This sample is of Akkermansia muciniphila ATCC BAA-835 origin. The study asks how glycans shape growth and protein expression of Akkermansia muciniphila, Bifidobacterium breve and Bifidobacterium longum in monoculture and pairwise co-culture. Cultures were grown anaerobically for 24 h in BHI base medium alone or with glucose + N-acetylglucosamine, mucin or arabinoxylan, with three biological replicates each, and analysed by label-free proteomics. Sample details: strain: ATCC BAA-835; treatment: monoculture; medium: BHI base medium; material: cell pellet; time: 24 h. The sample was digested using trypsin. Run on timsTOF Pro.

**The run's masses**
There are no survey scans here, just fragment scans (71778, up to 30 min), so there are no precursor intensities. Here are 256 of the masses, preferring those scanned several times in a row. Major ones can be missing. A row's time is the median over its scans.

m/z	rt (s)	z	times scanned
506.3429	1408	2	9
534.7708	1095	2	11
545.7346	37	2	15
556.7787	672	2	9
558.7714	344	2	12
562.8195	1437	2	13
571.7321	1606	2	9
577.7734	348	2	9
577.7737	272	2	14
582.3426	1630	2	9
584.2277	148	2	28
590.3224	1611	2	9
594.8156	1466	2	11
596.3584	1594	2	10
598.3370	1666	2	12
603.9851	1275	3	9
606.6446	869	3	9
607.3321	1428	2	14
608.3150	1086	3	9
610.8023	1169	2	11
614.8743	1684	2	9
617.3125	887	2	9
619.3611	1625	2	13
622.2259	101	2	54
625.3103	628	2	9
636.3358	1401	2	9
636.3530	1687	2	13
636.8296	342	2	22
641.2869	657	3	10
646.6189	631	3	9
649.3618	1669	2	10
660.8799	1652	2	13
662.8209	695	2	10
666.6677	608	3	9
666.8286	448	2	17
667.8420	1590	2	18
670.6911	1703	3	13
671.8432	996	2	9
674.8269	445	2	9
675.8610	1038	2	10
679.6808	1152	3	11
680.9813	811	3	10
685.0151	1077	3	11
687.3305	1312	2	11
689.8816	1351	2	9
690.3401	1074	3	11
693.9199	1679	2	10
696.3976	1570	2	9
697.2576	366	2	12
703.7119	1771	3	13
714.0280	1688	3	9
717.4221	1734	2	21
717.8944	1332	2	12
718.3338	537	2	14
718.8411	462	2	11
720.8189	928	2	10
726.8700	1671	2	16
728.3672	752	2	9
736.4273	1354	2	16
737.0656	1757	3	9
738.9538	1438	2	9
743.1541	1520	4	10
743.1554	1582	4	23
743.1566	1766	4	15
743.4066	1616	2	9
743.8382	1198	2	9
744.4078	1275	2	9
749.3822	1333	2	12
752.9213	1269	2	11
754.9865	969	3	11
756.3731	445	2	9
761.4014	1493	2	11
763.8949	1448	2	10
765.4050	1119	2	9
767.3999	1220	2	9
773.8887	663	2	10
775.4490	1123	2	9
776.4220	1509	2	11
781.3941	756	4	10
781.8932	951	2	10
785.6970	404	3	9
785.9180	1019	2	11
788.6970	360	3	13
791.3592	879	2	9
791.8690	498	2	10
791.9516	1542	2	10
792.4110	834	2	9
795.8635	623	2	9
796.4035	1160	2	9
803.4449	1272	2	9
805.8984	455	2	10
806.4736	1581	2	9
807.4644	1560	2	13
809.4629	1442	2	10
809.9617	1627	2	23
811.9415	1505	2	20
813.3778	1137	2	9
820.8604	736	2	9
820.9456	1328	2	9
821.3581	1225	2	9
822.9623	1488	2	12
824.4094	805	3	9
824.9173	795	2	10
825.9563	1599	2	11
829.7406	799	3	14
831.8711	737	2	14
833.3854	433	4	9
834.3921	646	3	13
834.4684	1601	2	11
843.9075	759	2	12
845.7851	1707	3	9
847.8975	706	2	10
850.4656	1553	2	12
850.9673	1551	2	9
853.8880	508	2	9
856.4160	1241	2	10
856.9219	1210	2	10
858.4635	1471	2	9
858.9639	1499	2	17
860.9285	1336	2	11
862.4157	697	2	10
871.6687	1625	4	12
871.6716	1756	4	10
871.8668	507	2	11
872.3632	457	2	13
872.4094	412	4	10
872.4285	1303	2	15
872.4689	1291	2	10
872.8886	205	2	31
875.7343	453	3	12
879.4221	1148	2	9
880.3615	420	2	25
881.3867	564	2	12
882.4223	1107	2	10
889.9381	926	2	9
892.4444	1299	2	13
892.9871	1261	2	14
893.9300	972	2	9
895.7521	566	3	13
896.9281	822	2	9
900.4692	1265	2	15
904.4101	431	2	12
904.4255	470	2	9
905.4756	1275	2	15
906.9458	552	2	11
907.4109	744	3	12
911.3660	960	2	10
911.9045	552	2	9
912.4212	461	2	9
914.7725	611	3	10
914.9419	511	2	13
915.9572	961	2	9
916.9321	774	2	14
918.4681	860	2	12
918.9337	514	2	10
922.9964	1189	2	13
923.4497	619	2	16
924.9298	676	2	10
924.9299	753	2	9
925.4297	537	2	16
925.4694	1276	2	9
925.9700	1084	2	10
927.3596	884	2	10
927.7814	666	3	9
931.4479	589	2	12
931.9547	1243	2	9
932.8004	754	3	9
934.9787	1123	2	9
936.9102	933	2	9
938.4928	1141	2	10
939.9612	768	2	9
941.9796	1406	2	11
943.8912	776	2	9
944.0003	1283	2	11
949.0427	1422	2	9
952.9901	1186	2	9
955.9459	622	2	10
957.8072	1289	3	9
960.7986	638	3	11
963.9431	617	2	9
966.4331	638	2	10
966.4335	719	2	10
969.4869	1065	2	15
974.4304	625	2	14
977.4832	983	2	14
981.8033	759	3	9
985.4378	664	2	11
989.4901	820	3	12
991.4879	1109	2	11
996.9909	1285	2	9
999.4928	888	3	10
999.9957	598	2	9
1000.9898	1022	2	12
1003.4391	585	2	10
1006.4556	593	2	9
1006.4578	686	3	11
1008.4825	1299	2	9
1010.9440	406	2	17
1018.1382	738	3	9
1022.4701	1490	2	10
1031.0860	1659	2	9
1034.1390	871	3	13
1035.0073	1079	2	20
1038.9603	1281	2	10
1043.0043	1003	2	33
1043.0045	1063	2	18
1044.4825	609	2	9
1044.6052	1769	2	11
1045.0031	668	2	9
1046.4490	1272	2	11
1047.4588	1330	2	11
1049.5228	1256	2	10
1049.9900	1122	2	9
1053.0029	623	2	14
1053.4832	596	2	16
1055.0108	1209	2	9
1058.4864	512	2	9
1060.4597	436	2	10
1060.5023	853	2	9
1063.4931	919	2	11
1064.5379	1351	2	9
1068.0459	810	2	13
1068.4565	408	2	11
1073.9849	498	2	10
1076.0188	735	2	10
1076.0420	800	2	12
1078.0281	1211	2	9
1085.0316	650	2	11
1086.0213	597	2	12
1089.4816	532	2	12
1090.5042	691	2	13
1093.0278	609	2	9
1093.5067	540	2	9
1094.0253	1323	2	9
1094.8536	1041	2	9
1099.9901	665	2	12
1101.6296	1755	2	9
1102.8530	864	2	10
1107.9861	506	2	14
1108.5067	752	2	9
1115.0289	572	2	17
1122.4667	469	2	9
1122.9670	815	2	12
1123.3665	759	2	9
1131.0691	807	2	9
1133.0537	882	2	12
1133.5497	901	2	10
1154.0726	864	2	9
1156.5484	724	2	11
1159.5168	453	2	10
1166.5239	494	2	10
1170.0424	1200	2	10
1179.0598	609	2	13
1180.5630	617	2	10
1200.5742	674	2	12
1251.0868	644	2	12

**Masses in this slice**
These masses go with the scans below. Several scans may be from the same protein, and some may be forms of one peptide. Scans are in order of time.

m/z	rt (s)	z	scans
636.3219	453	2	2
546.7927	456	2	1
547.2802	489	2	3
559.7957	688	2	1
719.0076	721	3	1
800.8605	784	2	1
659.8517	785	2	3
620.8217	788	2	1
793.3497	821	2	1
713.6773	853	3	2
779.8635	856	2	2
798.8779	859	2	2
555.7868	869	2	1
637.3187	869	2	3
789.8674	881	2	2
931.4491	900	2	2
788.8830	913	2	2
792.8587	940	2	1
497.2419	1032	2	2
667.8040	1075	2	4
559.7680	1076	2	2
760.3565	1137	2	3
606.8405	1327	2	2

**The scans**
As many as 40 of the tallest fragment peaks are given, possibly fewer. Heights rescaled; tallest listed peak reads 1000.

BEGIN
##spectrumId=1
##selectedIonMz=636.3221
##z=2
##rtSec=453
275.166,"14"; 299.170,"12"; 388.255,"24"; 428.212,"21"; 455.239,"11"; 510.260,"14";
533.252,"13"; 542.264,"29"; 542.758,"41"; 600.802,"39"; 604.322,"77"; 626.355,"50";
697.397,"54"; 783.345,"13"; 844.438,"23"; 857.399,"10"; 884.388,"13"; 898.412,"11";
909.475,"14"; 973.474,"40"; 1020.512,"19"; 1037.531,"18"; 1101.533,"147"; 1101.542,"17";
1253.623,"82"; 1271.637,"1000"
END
First choice: not identified

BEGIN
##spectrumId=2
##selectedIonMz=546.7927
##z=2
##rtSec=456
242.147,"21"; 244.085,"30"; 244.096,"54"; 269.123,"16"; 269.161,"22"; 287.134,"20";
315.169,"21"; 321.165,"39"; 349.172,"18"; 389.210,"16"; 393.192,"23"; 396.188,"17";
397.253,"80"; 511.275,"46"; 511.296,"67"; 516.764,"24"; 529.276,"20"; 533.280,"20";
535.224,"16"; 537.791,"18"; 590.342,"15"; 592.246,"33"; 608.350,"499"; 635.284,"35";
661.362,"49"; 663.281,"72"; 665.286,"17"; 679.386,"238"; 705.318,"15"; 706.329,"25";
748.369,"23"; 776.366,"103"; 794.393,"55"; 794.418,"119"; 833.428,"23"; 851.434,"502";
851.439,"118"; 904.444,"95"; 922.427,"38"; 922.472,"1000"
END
First choice: AVAGDAPNHLK
Reliability: very strong, 99%
From: Lipocalin family protein (Amuc_1177, B2URB7)
Identified fragments: 922.472 = y9, 608.350 = y5, 679.386 = y6, 794.418 = y7, 851.439 = y8, 397.253 = y3, 511.296 = y4, 511.275 = y10^2, 833.428 = y8-H2O, 242.147 = b3, 537.791 = p-H2O^2, 396.188 = b5-H2O

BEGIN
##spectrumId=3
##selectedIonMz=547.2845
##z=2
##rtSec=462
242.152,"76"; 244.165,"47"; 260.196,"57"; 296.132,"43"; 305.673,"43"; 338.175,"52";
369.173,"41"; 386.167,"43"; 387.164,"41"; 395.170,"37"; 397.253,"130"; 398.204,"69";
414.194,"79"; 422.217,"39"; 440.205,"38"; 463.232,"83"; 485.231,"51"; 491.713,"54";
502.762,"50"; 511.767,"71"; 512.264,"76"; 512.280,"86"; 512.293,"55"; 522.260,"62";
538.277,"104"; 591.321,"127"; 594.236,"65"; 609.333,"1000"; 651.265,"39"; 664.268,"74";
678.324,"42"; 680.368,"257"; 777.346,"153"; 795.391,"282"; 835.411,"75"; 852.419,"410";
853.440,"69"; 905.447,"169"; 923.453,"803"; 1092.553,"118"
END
Compared with scan 2, this peptide measures about 0.98 Da heavier. The peaks in common include scan 2's b3 and y3. Shifted by that mass: scan 2's y4 to 512.280, y5 to 609.333, y6 to 680.368, y7 to 795.391, y8 to 852.419.
First choice: AVAGDAPN(+0.98)HLK
Reliability: very strong, 99%
From: Lipocalin family protein (Amuc_1177, B2URB7)
Identified fragments: 609.333 = y5, 923.453 = y9, 852.419 = y8, 795.391 = y7, 680.368 = y6, 905.447 = y9-H2O, 397.253 = y3, 538.277 = p-H2O^2, 512.280 = y4, 414.194 = b5, 242.152 = b3, 512.264 = y10^2 13C, 511.767 = y10^2, 398.204 = y7^2, 260.196 = y2, 485.231 = b6, 502.762 = y10-H2O^2

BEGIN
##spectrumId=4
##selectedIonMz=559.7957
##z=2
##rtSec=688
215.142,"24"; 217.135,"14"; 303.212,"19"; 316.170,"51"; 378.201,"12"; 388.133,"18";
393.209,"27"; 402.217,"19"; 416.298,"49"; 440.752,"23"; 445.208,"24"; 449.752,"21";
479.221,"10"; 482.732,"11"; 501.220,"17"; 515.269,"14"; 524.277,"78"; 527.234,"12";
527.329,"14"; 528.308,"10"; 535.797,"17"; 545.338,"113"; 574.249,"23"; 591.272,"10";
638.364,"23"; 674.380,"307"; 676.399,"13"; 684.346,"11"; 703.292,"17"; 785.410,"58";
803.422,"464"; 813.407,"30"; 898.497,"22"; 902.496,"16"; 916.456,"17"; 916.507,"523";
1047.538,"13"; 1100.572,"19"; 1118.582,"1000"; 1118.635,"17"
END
First choice: AMIEEELKR
Reliability: very strong, 99%
From: Agmatine deiminase (Amuc_0117, B2ULR8)
Identified fragments: 1118.582 = p, 916.507 = y7, 803.422 = y6, 674.380 = y5, 545.338 = y4, 524.277 = y8^2, 785.410 = y6-H2O, 316.170 = b3, 416.298 = y3, 393.209 = y6-H2O^2, 445.208 = b4, 574.249 = b5, 898.497 = y7-H2O, 449.752 = y7-H2O^2, 402.217 = y6^2, 303.212 = y2, 388.133 = internal EEE, 703.292 = b6, 501.220 = internal IEEE, 527.329 = y4-H2O, 515.269 = y8-H2O^2, 1047.538 = y8, 528.308 = y4-NH3

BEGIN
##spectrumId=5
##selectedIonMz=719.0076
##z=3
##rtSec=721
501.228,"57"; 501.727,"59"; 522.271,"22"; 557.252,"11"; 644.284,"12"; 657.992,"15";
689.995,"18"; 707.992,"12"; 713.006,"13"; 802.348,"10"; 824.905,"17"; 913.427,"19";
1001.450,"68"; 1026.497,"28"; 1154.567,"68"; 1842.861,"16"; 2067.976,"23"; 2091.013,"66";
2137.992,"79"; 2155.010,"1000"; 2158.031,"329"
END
First choice: SPQLKDDELQPM(+15.99)LHC(+57.02)AEK
Reliability: strong, 90%
From: Lipocalin family protein (Amuc_1177, B2URB7)
Identified fragments: 2155.010 = p, 1154.567 = b10, 1001.450 = y8, 501.727 = y8^2 13C, 501.228 = y8^2, 1026.497 = b9, 2067.976 = y17, 913.427 = b8, 689.995 = y17^3, 824.905 = b14^2, 1842.861 = y15, 713.006 = p-H2O^3, 644.284 = y5

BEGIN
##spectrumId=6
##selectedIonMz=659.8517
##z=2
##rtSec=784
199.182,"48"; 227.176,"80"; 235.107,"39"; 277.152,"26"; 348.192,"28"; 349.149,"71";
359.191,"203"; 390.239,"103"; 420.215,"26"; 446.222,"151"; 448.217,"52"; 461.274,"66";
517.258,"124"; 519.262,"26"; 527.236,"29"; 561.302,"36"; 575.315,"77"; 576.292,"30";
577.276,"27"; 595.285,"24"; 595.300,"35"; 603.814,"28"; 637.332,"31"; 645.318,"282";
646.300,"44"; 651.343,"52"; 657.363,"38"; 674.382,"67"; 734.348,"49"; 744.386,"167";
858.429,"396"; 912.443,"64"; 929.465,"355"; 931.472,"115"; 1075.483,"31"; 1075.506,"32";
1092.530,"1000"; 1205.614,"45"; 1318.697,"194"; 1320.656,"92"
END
First choice: LIYANVQASPDK
Reliability: very strong, 99%
From: Lipocalin family protein (Amuc_1177, B2URB7)
Identified fragments: 1092.530 = y10, 858.429 = y8, 929.465 = y9, 645.318 = y6, 359.191 = y3, 1318.697 = p, 744.386 = y7, 446.222 = y4, 517.258 = y5, 390.239 = b3, 227.176 = b2, 575.315 = b5, 349.149 = internal YAN, 674.382 = b6, 461.274 = b4, 912.443 = y9-NH3, 448.217 = internal YANV, 651.343 = p-NH3^2, 199.182 = a2, 1205.614 = y11, 235.107 = internal YA, 657.363 = b6-NH3, 1075.506 = y10-NH3, 348.192 = internal IYA, 277.152 = internal IY

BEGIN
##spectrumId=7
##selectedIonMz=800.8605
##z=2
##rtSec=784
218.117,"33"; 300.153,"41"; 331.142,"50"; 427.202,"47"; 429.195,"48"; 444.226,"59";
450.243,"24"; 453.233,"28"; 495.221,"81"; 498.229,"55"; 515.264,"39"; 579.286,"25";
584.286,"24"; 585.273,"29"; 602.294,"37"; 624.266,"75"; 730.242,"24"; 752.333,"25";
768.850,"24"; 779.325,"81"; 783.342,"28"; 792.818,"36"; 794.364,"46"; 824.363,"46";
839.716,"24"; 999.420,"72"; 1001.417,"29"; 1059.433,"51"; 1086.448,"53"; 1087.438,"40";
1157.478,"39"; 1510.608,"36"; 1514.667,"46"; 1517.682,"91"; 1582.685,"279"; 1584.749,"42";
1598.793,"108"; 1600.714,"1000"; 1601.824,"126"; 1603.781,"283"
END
First choice: QAMLASGM(+15.99)SEEQFR
Reliability: strong, 90%
From: Agmatine deiminase (Amuc_0117, B2ULR8)
Identified fragments: 999.420 = y8, 444.226 = b4, 1086.448 = y9, 331.142 = b3, 427.202 = b4-NH3, 515.264 = b5, 1157.478 = y10, 602.294 = b6, 585.273 = b6-NH3, 579.286 = y4, 450.243 = y3, 584.286 = b6-H2O

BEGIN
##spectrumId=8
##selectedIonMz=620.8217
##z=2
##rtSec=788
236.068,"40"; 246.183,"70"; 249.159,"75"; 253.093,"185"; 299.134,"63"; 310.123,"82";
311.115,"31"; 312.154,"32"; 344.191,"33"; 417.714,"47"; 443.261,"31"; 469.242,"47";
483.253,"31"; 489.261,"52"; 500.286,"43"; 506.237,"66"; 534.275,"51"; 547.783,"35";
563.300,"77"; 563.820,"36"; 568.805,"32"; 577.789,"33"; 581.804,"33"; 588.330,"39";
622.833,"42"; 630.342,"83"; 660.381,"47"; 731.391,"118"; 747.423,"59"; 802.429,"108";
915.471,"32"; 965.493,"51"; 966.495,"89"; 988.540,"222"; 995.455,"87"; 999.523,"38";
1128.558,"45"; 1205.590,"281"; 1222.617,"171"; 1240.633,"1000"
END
First choice: DHGPVFVQDVK
Reliability: strong, 90%
From: Agmatine deiminase (Amuc_0117, B2ULR8)
Identified fragments: 1240.633 = p, 988.540 = y9, 253.093 = b2, 995.455 = b9, 563.300 = y10^2, 246.183 = y2, 506.237 = b5, 489.261 = y4, 588.330 = y5, 443.261 = internal PVFV
Another precursor seems to contribute: IYYATTAVDPK [z=2] - 630.342 = y6, 731.391 = y7, 802.429 = y8, 965.493 = y9, 1128.558 = y10

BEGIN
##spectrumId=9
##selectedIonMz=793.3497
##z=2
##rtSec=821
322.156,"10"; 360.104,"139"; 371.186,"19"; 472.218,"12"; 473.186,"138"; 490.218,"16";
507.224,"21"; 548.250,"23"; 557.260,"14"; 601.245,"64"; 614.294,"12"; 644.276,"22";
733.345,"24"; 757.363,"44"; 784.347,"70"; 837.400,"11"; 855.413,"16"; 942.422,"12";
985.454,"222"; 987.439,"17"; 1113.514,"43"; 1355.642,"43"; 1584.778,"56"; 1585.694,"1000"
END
First choice: DDELQPMLHC(+57.02)AEK
Reliability: very strong, 99%
From: Lipocalin family protein (Amuc_1177, B2URB7)
Identified fragments: 1585.694 = p, 985.454 = y8, 360.104 = b3, 473.186 = b4, 784.347 = p-H2O^2, 601.245 = b5, 757.363 = y6, 1113.514 = y9, 1355.642 = y11, 548.250 = y9-H2O^2, 644.276 = y5, 507.224 = y4, 557.260 = y9^2, 942.422 = b8

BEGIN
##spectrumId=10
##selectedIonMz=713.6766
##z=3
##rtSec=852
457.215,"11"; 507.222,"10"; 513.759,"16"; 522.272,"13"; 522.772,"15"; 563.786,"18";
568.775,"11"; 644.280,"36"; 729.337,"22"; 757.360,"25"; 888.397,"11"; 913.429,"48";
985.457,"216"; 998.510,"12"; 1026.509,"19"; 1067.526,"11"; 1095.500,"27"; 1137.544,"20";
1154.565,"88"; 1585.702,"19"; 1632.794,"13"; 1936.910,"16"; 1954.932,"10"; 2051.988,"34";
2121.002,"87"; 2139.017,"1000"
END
Relative to scan 5, the neutral mass is about 15.99 Da lighter. Shared peaks include that scan's b8, b9, b10 and y5. Moved by the same mass: that scan's y8 to 985.457, y17 to 2051.988.
First choice: SPQLKDDELQPMLHC(+57.02)AEK
Reliability: very strong, 99%
From: Lipocalin family protein (Amuc_1177, B2URB7)
Identified fragments: 2139.017 = p, 985.457 = y8, 1154.565 = b10, 913.429 = b8, 644.280 = y5, 2051.988 = y17, 1095.500 = y9-H2O, 757.360 = y6, 1137.544 = b10-NH3, 1585.702 = y13, 1026.509 = b9, 513.759 = b9^2, 1936.910 = y16-H2O, 1632.794 = b14, 998.510 = a9, 888.397 = y7, 568.775 = b10-H2O^2, 457.215 = b8^2, 1954.932 = y16, 507.222 = y4

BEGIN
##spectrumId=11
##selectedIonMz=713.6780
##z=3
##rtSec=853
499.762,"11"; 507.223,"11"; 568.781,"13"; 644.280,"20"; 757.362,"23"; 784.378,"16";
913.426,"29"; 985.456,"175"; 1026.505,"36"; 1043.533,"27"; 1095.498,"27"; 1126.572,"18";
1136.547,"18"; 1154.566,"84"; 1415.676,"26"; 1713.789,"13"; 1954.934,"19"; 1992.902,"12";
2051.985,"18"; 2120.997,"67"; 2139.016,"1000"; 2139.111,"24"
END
The same precursor as scan 10 and at about the same time. The peaks in common include scan 10's b9, b10, y4, y5, y6, y8, y16 and y17.
First choice: SPQLKDDELQPMLHC(+57.02)AEK
Reliability: very strong, 99%
From: Lipocalin family protein (Amuc_1177, B2URB7)
Identified fragments: 2139.016 = p, 985.456 = y8, 1154.566 = b10, 1026.505 = b9, 913.426 = b8, 1095.498 = y9-H2O, 757.362 = y6, 644.280 = y5, 1954.934 = y16, 2051.985 = y17, 1136.547 = b10-H2O, 1126.572 = a10, 784.378 = b7, 568.781 = b10-H2O^2, 1713.789 = y14, 1992.902 = b17, 507.223 = y4

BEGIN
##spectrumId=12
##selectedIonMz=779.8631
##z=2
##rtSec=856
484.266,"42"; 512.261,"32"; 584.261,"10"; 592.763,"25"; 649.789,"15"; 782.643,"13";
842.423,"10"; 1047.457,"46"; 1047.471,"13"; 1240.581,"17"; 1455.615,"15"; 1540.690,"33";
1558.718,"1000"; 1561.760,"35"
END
First choice: LFNHPTNDVWC(+57.02)R
Reliability: strong, 90%
From: Agmatine deiminase (Amuc_0117, B2ULR8)
Identified fragments: 1558.718 = p, 484.266 = a4, 512.261 = b4, 592.763 = y9^2, 649.789 = y10^2, 1047.471 = y8, 584.261 = y9-NH3^2

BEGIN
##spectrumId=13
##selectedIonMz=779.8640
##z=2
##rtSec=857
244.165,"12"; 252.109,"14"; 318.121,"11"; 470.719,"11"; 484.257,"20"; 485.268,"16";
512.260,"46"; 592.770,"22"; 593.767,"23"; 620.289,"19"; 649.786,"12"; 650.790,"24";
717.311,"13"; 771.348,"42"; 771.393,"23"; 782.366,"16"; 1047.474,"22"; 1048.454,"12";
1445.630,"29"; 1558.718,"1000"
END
Same precursor as scan 12 and at about the same time. The peaks in common include that scan's b4, y8, y9^2 and y10^2.
First choice: LFNHPTNDVWC(+57.02)R
Reliability: strong, 90%
From: Agmatine deiminase (Amuc_0117, B2ULR8)
Identified fragments: 1558.718 = p, 512.260 = b4, 771.348 = p-NH3^2, 1445.630 = y11, 1047.474 = y8, 592.770 = y9^2, 620.289 = y4, 717.311 = y5-H2O, 649.786 = y10^2, 318.121 = y2-NH3

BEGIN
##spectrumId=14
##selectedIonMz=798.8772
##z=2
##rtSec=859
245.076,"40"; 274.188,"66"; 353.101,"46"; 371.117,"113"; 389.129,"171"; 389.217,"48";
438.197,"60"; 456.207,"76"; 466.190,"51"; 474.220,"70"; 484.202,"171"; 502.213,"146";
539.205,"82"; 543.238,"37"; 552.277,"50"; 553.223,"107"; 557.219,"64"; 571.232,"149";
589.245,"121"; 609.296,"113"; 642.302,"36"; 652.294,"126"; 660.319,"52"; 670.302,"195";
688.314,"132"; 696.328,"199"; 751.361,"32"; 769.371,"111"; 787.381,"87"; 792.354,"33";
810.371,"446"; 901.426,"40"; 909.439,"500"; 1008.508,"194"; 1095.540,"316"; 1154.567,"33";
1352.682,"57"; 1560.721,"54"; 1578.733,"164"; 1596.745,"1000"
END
First choice: EDGSISVVNSGYDVR
Reliability: very strong, 99%
From: Lipocalin family protein (Amuc_1177, B2URB7)
Identified fragments: 1596.745 = p, 909.439 = y8, 810.371 = y7, 1095.540 = y10, 696.328 = y6, 670.302 = b7-H2O, 1008.508 = y9, 484.202 = b5-H2O, 389.129 = b4, 571.232 = b6-H2O, 502.213 = b5, 688.314 = b7, 589.245 = b6, 609.296 = y5, 371.117 = b4-H2O, 769.371 = b8-H2O, 787.381 = b8, 474.220 = a5, 274.188 = y2, 1352.682 = y13, 660.319 = a7, 552.277 = y4, 389.217 = y3, 245.076 = b2, 901.426 = b9

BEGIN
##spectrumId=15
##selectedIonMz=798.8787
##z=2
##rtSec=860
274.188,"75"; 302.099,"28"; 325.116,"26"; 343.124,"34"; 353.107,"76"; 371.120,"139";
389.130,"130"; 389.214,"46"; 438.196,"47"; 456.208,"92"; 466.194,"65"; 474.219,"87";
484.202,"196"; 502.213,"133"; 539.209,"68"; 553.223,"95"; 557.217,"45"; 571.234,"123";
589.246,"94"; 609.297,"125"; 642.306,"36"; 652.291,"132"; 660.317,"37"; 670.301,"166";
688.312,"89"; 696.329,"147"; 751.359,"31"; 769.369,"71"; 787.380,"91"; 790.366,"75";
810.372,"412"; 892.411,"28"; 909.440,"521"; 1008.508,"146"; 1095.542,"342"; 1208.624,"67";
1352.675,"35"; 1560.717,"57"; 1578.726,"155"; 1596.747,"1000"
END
Same precursor as scan 14 and at about the same time. Shared peaks include scan 14's y3, y5, y6, y7, y8, y9, y10 and y13.
First choice: EDGSISVVNSGYDVR
Reliability: very strong, 99%
From: Lipocalin family protein (Amuc_1177, B2URB7)
Identified fragments: 1596.747 = p, 909.440 = y8, 810.372 = y7, 1095.542 = y10, 484.202 = b5-H2O, 670.301 = b7-H2O, 696.329 = y6, 1008.508 = y9, 371.120 = b4-H2O, 502.213 = b5, 389.130 = b4, 609.297 = y5, 571.234 = b6-H2O, 589.246 = b6, 787.380 = b8, 688.312 = b7, 474.219 = a5, 274.188 = y2, 790.366 = p-NH3^2, 769.369 = b8-H2O, 1208.624 = y11, 389.214 = y3, 660.317 = a7, 1352.675 = y13, 302.099 = b3, 892.411 = y8-NH3

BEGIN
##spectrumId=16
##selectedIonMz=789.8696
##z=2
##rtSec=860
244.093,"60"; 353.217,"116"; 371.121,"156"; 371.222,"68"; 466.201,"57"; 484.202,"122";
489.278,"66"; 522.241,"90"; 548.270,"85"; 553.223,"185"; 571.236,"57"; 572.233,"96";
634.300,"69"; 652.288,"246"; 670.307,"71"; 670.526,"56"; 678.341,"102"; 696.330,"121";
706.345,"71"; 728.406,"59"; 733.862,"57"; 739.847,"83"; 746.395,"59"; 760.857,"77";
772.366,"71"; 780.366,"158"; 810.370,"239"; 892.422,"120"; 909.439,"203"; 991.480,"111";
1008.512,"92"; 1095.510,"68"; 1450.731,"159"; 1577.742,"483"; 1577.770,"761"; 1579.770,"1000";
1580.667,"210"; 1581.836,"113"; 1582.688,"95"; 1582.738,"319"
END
First choice: (-18.01)-EDGSISVVNSGYDVR
Reliability: very weak, 35%
Also possible: something unlisted (moderate, 65%)
From: Lipocalin family protein (Amuc_1177, B2URB7), if the peptide is right
Identified fragments: 652.288 = b7-H2O, 810.370 = y7, 909.439 = y8, 553.223 = b6-H2O, 371.121 = b4, 484.202 = b5, 696.330 = y6, 892.422 = y8-NH3, 991.480 = y9-NH3, 1008.512 = y9, 548.270 = y10^2, 670.307 = b7, 466.201 = b5-H2O, 571.236 = b6

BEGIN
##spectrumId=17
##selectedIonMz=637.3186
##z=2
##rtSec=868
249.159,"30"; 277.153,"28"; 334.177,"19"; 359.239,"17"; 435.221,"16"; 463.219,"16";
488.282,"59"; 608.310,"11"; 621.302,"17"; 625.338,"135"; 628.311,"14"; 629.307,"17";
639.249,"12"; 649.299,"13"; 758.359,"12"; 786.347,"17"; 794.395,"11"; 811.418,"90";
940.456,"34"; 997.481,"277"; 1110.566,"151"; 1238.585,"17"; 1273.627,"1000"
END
First choice: YLGEWHEIAR
Reliability: very strong, 99%
From: Lipocalin family protein (Amuc_1177, B2URB7)
Identified fragments: 1273.627 = p, 997.481 = y8, 1110.566 = y9, 625.338 = y5, 811.418 = y6, 488.282 = y4, 940.456 = y7, 249.159 = a2, 277.153 = b2, 334.177 = b3, 621.302 = a5, 786.347 = b6, 359.239 = y3, 463.219 = b4, 435.221 = a4, 628.311 = p-H2O^2, 649.299 = b5, 758.359 = a6, 608.310 = y5-NH3, 794.395 = y6-NH3

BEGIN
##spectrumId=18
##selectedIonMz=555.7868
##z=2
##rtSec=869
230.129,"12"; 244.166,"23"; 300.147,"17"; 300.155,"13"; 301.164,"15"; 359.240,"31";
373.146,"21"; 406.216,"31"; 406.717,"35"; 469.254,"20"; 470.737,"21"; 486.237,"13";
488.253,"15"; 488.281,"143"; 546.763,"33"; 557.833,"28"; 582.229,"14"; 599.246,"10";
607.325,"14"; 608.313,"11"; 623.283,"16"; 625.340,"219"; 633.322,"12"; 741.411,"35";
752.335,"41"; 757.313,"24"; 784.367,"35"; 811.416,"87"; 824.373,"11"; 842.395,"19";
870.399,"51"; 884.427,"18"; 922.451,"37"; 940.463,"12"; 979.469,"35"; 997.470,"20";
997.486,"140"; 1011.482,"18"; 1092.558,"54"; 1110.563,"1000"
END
Relative to scan 17, the neutral mass is about 163.06 Da lighter. Shared peaks include that scan's y3, y4, y5, y6, y7 and y8. Shifted by that mass: that scan's b4 to 300.155 (b3 here), b5 to 486.237 (b4 here), b6 to 623.283 (b5 here).
First choice: LGEWHEIAR
Reliability: very strong, 99%
From: Lipocalin family protein (Amuc_1177, B2URB7)
Identified fragments: 1110.563 = p, 625.340 = y5, 488.281 = y4, 997.486 = y8, 811.416 = y6, 752.335 = b6, 922.451 = y7-H2O, 979.469 = y8-H2O, 359.240 = y3, 406.216 = y6^2, 470.737 = y7^2, 623.283 = b5, 582.229 = internal EWHE, 607.325 = y5-H2O, 300.155 = b3, 486.237 = b4, 940.463 = y7, 608.313 = y5-NH3

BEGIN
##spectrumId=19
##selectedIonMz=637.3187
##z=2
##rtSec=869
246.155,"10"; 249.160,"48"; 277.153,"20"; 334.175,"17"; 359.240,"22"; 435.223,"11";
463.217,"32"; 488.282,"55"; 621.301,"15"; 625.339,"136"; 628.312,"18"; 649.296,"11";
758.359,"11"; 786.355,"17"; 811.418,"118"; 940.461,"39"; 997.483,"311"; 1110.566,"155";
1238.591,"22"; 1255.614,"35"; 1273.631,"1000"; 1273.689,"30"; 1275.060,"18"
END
Same precursor as scan 17 and at about the same time. Recurring here: that scan's b6, y3, y4, y5, y6, y7, y8 and y9.
First choice: YLGEWHEIAR
Reliability: very strong, 99%
From: Lipocalin family protein (Amuc_1177, B2URB7)
Identified fragments: 1273.631 = p, 997.483 = y8, 1110.566 = y9, 625.339 = y5, 811.418 = y6, 488.282 = y4, 249.160 = a2, 940.461 = y7, 463.217 = b4, 359.240 = y3, 277.153 = b2, 628.312 = p-H2O^2, 786.355 = b6, 334.175 = b3, 621.301 = a5, 435.223 = a4, 758.359 = a6, 649.296 = b5, 246.155 = y2

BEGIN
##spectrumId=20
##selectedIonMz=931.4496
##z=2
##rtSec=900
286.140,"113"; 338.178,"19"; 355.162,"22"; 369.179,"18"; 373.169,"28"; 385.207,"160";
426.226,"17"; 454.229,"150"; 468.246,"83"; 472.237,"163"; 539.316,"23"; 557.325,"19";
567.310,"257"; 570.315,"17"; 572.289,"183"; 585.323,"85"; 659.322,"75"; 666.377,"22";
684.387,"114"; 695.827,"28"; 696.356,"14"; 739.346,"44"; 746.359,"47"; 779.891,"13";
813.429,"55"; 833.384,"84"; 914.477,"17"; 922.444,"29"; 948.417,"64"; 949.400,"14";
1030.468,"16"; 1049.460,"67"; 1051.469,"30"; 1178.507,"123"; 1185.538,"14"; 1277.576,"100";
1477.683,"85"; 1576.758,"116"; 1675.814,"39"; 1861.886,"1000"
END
First choice: DAVVSIVETDSSSPHYR
Reliability: very strong, 99%
From: Agmatine deiminase (Amuc_0117, B2ULR8)
Identified fragments: 1861.886 = p, 567.310 = b6-H2O, 572.289 = y4, 472.237 = b5, 385.207 = b4, 454.229 = b5-H2O, 1178.507 = y10, 1576.758 = y14, 684.387 = b7, 286.140 = b3, 1277.576 = y11, 1477.683 = y13, 585.323 = b6, 833.384 = y7, 659.322 = y5, 1049.460 = y9, 948.417 = y8, 813.429 = b8, 746.359 = y6, 739.346 = y13^2, 1675.814 = y15, 922.444 = p-H2O^2, 695.827 = y12^2, 666.377 = b7-H2O, 557.325 = a6, 338.178 = y2, 914.477 = b9, 1185.538 = b12-H2O

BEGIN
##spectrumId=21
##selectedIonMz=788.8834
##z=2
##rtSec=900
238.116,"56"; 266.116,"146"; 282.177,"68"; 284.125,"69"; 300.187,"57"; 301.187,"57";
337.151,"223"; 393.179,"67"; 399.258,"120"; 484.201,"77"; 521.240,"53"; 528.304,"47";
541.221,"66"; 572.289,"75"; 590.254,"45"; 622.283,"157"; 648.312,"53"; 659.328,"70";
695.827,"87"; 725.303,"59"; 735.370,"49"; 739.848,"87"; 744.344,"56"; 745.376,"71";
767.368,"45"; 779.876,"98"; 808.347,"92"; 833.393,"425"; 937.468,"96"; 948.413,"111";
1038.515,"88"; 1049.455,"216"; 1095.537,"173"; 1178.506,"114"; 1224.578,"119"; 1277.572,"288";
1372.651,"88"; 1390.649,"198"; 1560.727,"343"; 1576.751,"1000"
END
Compared with scan 20, this peptide measures about 285.13 Da lighter. The peaks in common include scan 20's y4, y5, y7, y8, y9, y10, y11 and y12^2. Shifted by that mass: scan 20's b6 to 300.187 (b3 here), b7 to 399.258 (b4 here), b8 to 528.304 (b5 here).
First choice: VSIVETDSSSPHYR
Reliability: very strong, 99%
From: Agmatine deiminase (Amuc_0117, B2ULR8)
Identified fragments: 1576.751 = p, 833.393 = y7, 1277.572 = y11, 1049.455 = y9, 1390.649 = y12, 399.258 = b4, 1178.506 = y10, 948.413 = y8, 779.876 = p-H2O^2, 1372.651 = y12-H2O, 695.827 = y12^2, 572.289 = y4, 659.328 = y5, 282.177 = b3-H2O, 300.187 = b3, 528.304 = b5

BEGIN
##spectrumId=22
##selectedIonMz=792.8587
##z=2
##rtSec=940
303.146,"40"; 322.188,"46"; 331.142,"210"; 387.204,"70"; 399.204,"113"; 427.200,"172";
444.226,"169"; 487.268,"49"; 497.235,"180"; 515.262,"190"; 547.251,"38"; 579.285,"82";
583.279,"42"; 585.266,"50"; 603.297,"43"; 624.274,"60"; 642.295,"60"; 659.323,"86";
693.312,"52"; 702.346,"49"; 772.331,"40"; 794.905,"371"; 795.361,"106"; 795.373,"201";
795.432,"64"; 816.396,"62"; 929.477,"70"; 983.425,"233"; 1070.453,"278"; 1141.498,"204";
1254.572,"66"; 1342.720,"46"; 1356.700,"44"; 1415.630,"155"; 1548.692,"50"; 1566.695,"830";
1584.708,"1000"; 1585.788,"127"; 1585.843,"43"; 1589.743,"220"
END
Against scan 7, this peptide measures about 16.00 Da lighter. Recurring here: that scan's b3, b4, b5 and y4. Moved by the same mass: scan 7's y8 to 983.425, y9 to 1070.453, y10 to 1141.498.
First choice: QAMLASGMSEEQFR
Reliability: very strong, 99%
From: Agmatine deiminase (Amuc_0117, B2ULR8)
Identified fragments: 1584.708 = p, 1070.453 = y9, 983.425 = y8, 331.142 = b3, 1141.498 = y10, 515.262 = b5, 427.200 = b4-NH3, 444.226 = b4, 795.361 = y6, 659.323 = b7, 579.285 = y4, 387.204 = internal AMLA, 1254.572 = y11, 642.295 = b7-NH3, 693.312 = y12^2, 585.266 = b6-NH3, 487.268 = a5, 322.188 = y2, 303.146 = a3

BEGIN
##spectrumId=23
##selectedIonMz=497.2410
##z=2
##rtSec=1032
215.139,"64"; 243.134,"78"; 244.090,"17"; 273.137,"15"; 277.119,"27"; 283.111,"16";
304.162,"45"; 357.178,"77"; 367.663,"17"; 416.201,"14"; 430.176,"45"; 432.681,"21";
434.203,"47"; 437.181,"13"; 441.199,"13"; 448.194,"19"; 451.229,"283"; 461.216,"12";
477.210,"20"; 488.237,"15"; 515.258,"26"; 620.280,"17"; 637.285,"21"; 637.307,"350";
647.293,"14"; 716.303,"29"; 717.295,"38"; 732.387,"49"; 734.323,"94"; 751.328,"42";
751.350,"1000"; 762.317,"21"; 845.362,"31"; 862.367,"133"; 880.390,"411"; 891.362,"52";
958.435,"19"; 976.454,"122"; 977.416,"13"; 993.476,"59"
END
First choice: LENWFER
Reliability: very strong, 99%
From: Lipocalin family protein (Amuc_1177, B2URB7)
Identified fragments: 751.350 = y5, 880.390 = y6, 637.307 = y4, 451.229 = y3, 734.323 = y5-NH3, 243.134 = b2, 357.178 = b3, 215.139 = a2, 993.476 = p, 434.203 = y3-NH3, 304.162 = y2, 277.119 = internal FE, 448.194 = internal NWF, 367.663 = y5-NH3^2, 620.280 = y4-NH3, 488.237 = p-H2O^2

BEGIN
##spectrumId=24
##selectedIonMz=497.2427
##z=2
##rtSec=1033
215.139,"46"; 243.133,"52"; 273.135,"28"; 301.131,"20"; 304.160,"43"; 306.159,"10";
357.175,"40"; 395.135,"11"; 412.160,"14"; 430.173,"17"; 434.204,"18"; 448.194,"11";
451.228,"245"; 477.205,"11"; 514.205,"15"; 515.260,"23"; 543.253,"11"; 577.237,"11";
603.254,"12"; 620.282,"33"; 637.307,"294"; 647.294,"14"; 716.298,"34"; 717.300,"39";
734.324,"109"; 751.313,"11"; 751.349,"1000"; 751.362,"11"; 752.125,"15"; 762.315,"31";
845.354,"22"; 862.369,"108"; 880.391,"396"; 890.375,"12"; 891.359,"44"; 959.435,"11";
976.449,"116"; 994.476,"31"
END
Same precursor as scan 23 and at about the same time. The peaks in common include that scan's b2, b3, y2, y3, y4, y5 and y6.
First choice: LENWFER
Reliability: very strong, 99%
From: Lipocalin family protein (Amuc_1177, B2URB7)
Identified fragments: 751.349 = y5, 880.391 = y6, 637.307 = y4, 451.228 = y3, 734.324 = y5-NH3, 243.133 = b2, 215.139 = a2, 304.160 = y2, 357.175 = b3, 620.282 = y4-NH3, 273.135 = internal NW-CO, 515.260 = a4, 301.131 = internal NW, 434.204 = y3-NH3, 430.173 = internal ENW, 412.160 = internal ENW-H2O, 448.194 = internal NWF, 577.237 = internal ENWF, 543.253 = b4

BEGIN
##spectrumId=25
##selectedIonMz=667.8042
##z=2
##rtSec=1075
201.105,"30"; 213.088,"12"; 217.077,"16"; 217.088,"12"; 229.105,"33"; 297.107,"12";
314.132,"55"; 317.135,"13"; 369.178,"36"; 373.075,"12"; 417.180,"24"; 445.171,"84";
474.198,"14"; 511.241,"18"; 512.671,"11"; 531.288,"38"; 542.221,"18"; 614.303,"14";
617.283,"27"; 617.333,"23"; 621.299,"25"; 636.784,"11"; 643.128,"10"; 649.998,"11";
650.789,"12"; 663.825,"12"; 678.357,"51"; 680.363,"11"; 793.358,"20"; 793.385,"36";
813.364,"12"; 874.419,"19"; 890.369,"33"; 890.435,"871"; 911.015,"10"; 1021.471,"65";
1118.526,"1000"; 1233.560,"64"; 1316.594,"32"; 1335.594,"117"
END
First choice: TDPMPDFNLER
Reliability: very strong, 99%
From: Lipocalin family protein (Amuc_1177, B2URB7)
Identified fragments: 1118.526 = y9, 890.435 = y7, 445.171 = b4, 1021.471 = y8, 1233.560 = y10, 314.132 = b3, 678.357 = y5, 531.288 = y4, 793.385 = y6, 617.283 = y10^2, 417.180 = a4, 511.241 = y8^2, 542.221 = b5, 474.198 = internal PDFN, 213.088 = internal DP

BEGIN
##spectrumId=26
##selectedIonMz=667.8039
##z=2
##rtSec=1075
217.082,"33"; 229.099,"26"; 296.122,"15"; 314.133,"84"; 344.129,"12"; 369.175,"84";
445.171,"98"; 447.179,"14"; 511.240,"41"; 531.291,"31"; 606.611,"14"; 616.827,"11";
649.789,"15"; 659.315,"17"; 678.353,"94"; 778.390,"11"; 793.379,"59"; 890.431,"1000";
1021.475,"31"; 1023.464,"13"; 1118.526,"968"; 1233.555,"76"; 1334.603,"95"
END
The same precursor as scan 25 and at about the same time. Recurring here: scan 25's y4, y5, y6, y7, y8, y8^2, y9 and y10.
First choice: TDPMPDFNLER
Reliability: very strong, 99%
From: Lipocalin family protein (Amuc_1177, B2URB7)
Identified fragments: 890.431 = y7, 1118.526 = y9, 445.171 = b4, 1334.603 = p, 678.353 = y5, 314.133 = b3, 1233.555 = y10, 793.379 = y6, 511.240 = y8^2, 217.082 = b2, 531.291 = y4, 1021.475 = y8, 229.099 = internal PM, 296.122 = b3-H2O, 344.129 = internal DPM

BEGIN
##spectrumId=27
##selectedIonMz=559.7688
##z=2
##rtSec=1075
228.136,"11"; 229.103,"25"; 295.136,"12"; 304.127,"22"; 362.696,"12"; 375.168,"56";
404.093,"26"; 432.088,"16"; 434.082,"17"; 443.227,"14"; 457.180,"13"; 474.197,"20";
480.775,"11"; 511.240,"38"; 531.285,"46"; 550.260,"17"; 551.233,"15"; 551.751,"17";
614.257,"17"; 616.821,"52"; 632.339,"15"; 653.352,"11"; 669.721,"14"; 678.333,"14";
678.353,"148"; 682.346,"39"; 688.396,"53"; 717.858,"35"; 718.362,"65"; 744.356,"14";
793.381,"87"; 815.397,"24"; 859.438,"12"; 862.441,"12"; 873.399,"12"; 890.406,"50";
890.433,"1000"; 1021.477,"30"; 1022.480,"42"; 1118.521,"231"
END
Compared with scan 26, the neutral mass is about 216.07 Da lighter. The peaks in common include that scan's y4, y5, y6, y7, y8 and y8^2. Shifted by that mass: that scan's b4 to 229.103 (b2 here).
First choice: PMPDFNLER
Reliability: very strong, 99%
From: Lipocalin family protein (Amuc_1177, B2URB7)
Identified fragments: 890.433 = y7, 1118.521 = p, 678.353 = y5, 793.381 = y6, 531.285 = y4, 511.240 = y8^2, 1021.477 = y8, 229.103 = b2, 474.197 = internal PDFN, 873.399 = y7-NH3

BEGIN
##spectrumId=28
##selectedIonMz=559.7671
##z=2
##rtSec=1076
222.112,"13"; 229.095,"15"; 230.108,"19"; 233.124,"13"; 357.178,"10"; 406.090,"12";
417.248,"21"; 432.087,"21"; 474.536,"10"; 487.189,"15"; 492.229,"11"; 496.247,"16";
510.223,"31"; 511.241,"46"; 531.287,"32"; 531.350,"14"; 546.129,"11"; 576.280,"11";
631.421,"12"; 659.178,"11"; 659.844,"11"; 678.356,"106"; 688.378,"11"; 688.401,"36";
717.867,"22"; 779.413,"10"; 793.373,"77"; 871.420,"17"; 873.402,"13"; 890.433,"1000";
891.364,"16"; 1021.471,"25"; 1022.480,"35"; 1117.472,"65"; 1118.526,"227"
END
Same precursor as scan 27 and at about the same time. Shared peaks include scan 27's y4, y5, y6, y7, y8 and y8^2.
First choice: PMPDFNLER
Reliability: very strong, 99%
From: Lipocalin family protein (Amuc_1177, B2URB7)
Identified fragments: 890.433 = y7, 1118.526 = p, 678.356 = y5, 793.373 = y6, 511.241 = y8^2, 531.287 = y4, 1021.471 = y8, 417.248 = y3, 873.402 = y7-NH3, 357.178 = internal NLE

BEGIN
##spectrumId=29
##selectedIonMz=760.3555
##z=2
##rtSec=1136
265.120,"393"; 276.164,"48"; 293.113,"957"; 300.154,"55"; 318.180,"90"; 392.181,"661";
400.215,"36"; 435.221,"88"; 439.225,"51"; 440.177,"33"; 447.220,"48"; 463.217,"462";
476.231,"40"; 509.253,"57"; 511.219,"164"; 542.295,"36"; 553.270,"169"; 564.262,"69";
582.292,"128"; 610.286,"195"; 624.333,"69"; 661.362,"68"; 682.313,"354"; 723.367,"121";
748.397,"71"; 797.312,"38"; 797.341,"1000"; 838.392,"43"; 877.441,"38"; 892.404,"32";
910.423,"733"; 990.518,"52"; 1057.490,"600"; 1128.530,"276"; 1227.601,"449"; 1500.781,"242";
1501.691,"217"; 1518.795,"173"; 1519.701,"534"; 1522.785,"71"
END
First choice: YEVAFLDENYTR
Reliability: very strong, 99%
From: Lipocalin family protein (Amuc_1177, B2URB7)
Identified fragments: 797.341 = y6, 293.113 = b2, 910.423 = y7, 392.181 = b3, 1057.490 = y8, 1519.701 = p, 463.217 = b4, 1227.601 = y10, 265.120 = a2, 682.313 = y5, 1128.530 = y9, 610.286 = b5, 553.270 = y4, 582.292 = a5, 723.367 = b6, 318.180 = internal VAF, 435.221 = a4, 300.154 = internal EVA, 439.225 = y3, 276.164 = y2, 447.220 = internal EVAF, 838.392 = b7, 892.404 = y7-H2O
Another precursor seems to contribute: QLASQLESPEFLR [z=2] - 400.215 = b4, 661.362 = y5, 748.397 = y6, 877.441 = y7, 990.518 = y8

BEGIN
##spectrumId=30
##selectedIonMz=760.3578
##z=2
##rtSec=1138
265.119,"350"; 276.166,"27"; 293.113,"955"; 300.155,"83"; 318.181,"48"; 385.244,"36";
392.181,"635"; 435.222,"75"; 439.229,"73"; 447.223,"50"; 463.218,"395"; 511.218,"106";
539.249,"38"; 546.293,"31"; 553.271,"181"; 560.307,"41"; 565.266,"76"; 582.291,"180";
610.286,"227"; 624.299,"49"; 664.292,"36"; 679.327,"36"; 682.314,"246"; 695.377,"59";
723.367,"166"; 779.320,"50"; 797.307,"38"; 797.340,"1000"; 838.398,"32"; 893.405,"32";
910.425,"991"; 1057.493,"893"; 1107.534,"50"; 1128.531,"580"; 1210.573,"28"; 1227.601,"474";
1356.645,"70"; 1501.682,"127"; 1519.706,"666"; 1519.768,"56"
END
The same precursor as scan 29 and at about the same time. The peaks in common include scan 29's y3, y4, y5, y6, y7, y8, y9 and y10.
First choice: YEVAFLDENYTR
Reliability: very strong, 99%
From: Lipocalin family protein (Amuc_1177, B2URB7)
Identified fragments: 797.340 = y6, 910.425 = y7, 293.113 = b2, 1057.493 = y8, 1519.706 = p, 392.181 = b3, 1128.531 = y9, 1227.601 = y10, 463.218 = b4, 265.119 = a2, 682.314 = y5, 610.286 = b5, 553.271 = y4, 582.291 = a5, 723.367 = b6, 300.155 = internal EVA, 435.222 = a4, 439.229 = y3, 1356.645 = y11, 695.377 = a6, 447.223 = internal EVAF, 318.181 = internal VAF, 838.398 = b7, 893.405 = y7-NH3, 1210.573 = y10-NH3, 276.166 = y2

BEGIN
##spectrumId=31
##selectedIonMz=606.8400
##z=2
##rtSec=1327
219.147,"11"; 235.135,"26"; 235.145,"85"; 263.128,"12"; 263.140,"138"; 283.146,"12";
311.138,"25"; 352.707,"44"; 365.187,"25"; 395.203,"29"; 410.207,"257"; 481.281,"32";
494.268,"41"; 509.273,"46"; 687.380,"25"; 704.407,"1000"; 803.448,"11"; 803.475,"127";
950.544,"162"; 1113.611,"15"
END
First choice: VYFVPLVYGR
Reliability: very strong, 99%
From: Lipocalin family protein (Amuc_1177, B2URB7)
Identified fragments: 704.407 = y6, 410.207 = b3, 950.544 = y8, 263.140 = b2, 803.475 = y7, 235.145 = a2, 509.273 = b4, 352.707 = y6^2, 494.268 = y4, 481.281 = a4, 395.203 = y3, 311.138 = internal YF, 687.380 = y6-NH3, 1113.611 = y9, 283.146 = internal YF-CO

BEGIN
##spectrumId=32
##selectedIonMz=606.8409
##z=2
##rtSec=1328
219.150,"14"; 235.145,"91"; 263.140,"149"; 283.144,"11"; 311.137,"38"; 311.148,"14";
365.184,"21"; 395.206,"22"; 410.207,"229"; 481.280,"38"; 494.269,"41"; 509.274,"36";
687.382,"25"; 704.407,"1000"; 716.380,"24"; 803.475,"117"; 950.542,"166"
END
The same precursor as scan 31 and at about the same time. Recurring here: scan 31's b2, b3, b4, y3, y4, y6, y7 and y8.
First choice: VYFVPLVYGR
Reliability: very strong, 99%
From: Lipocalin family protein (Amuc_1177, B2URB7)
Identified fragments: 704.407 = y6, 410.207 = b3, 950.542 = y8, 263.140 = b2, 803.475 = y7, 235.145 = a2, 494.269 = y4, 481.280 = a4, 311.137 = internal YF, 509.274 = b4, 687.382 = y6-NH3, 395.206 = y3, 283.144 = internal YF-CO

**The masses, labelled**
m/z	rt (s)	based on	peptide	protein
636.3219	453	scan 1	unknown	-
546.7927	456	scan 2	AVAGDAPNHLK	Lipocalin family protein (B2URB7)
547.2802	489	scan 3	AVAGDAPN(+0.98)HLK	Lipocalin family protein (B2URB7)
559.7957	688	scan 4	AMIEEELKR	Agmatine deiminase (B2ULR8)
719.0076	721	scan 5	SPQLKDDELQPM(+15.99)LHC(+57.02)AEK	Lipocalin family protein (B2URB7)
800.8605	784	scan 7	QAMLASGM(+15.99)SEEQFR	Agmatine deiminase (B2ULR8)
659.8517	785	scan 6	LIYANVQASPDK	Lipocalin family protein (B2URB7)
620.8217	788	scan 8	DHGPVFVQDVK	Agmatine deiminase (B2ULR8)
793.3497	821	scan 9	DDELQPMLHC(+57.02)AEK	Lipocalin family protein (B2URB7)
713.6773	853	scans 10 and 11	SPQLKDDELQPMLHC(+57.02)AEK	Lipocalin family protein (B2URB7)
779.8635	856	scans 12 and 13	LFNHPTNDVWC(+57.02)R	Agmatine deiminase (B2ULR8)
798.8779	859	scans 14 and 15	EDGSISVVNSGYDVR	Lipocalin family protein (B2URB7)
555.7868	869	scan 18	LGEWHEIAR	Lipocalin family protein (B2URB7)
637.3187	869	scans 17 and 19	YLGEWHEIAR	Lipocalin family protein (B2URB7)
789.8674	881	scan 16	(-18.01)-EDGSISVVNSGYDVR (only a guess)	Lipocalin family protein (B2URB7), if the peptide is right
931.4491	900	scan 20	DAVVSIVETDSSSPHYR	Agmatine deiminase (B2ULR8)
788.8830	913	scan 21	VSIVETDSSSPHYR	Agmatine deiminase (B2ULR8)
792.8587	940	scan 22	QAMLASGMSEEQFR	Agmatine deiminase (B2ULR8)
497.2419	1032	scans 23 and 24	LENWFER	Lipocalin family protein (B2URB7)
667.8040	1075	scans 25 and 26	TDPMPDFNLER	Lipocalin family protein (B2URB7)
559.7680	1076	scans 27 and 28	PMPDFNLER	Lipocalin family protein (B2URB7)
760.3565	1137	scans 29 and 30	YEVAFLDENYTR	Lipocalin family protein (B2URB7)
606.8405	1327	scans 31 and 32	VYFVPLVYGR	Lipocalin family protein (B2URB7)

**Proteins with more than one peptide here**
- Scans 2, 3, 5, 6, 9, 10, 11, 14, 15, 17, 18, 19, 23, 24, 25, 26, 27, 28, 29, 30, 31 and 32: 12 peptides of Lipocalin family protein (Amuc_1177, B2URB7). These scans cover residues 19-46, 59-73, 84-116, 133-150 and 158-169 of its 169 residues. Scan 16 may belong here too.
- Scans 4, 7, 8, 12, 13, 20, 21 and 22: 6 peptides of Agmatine deiminase (Amuc_0117, B2ULR8). These scans cover residues 68-104, 182-190 and 223-239 of its 351 residues.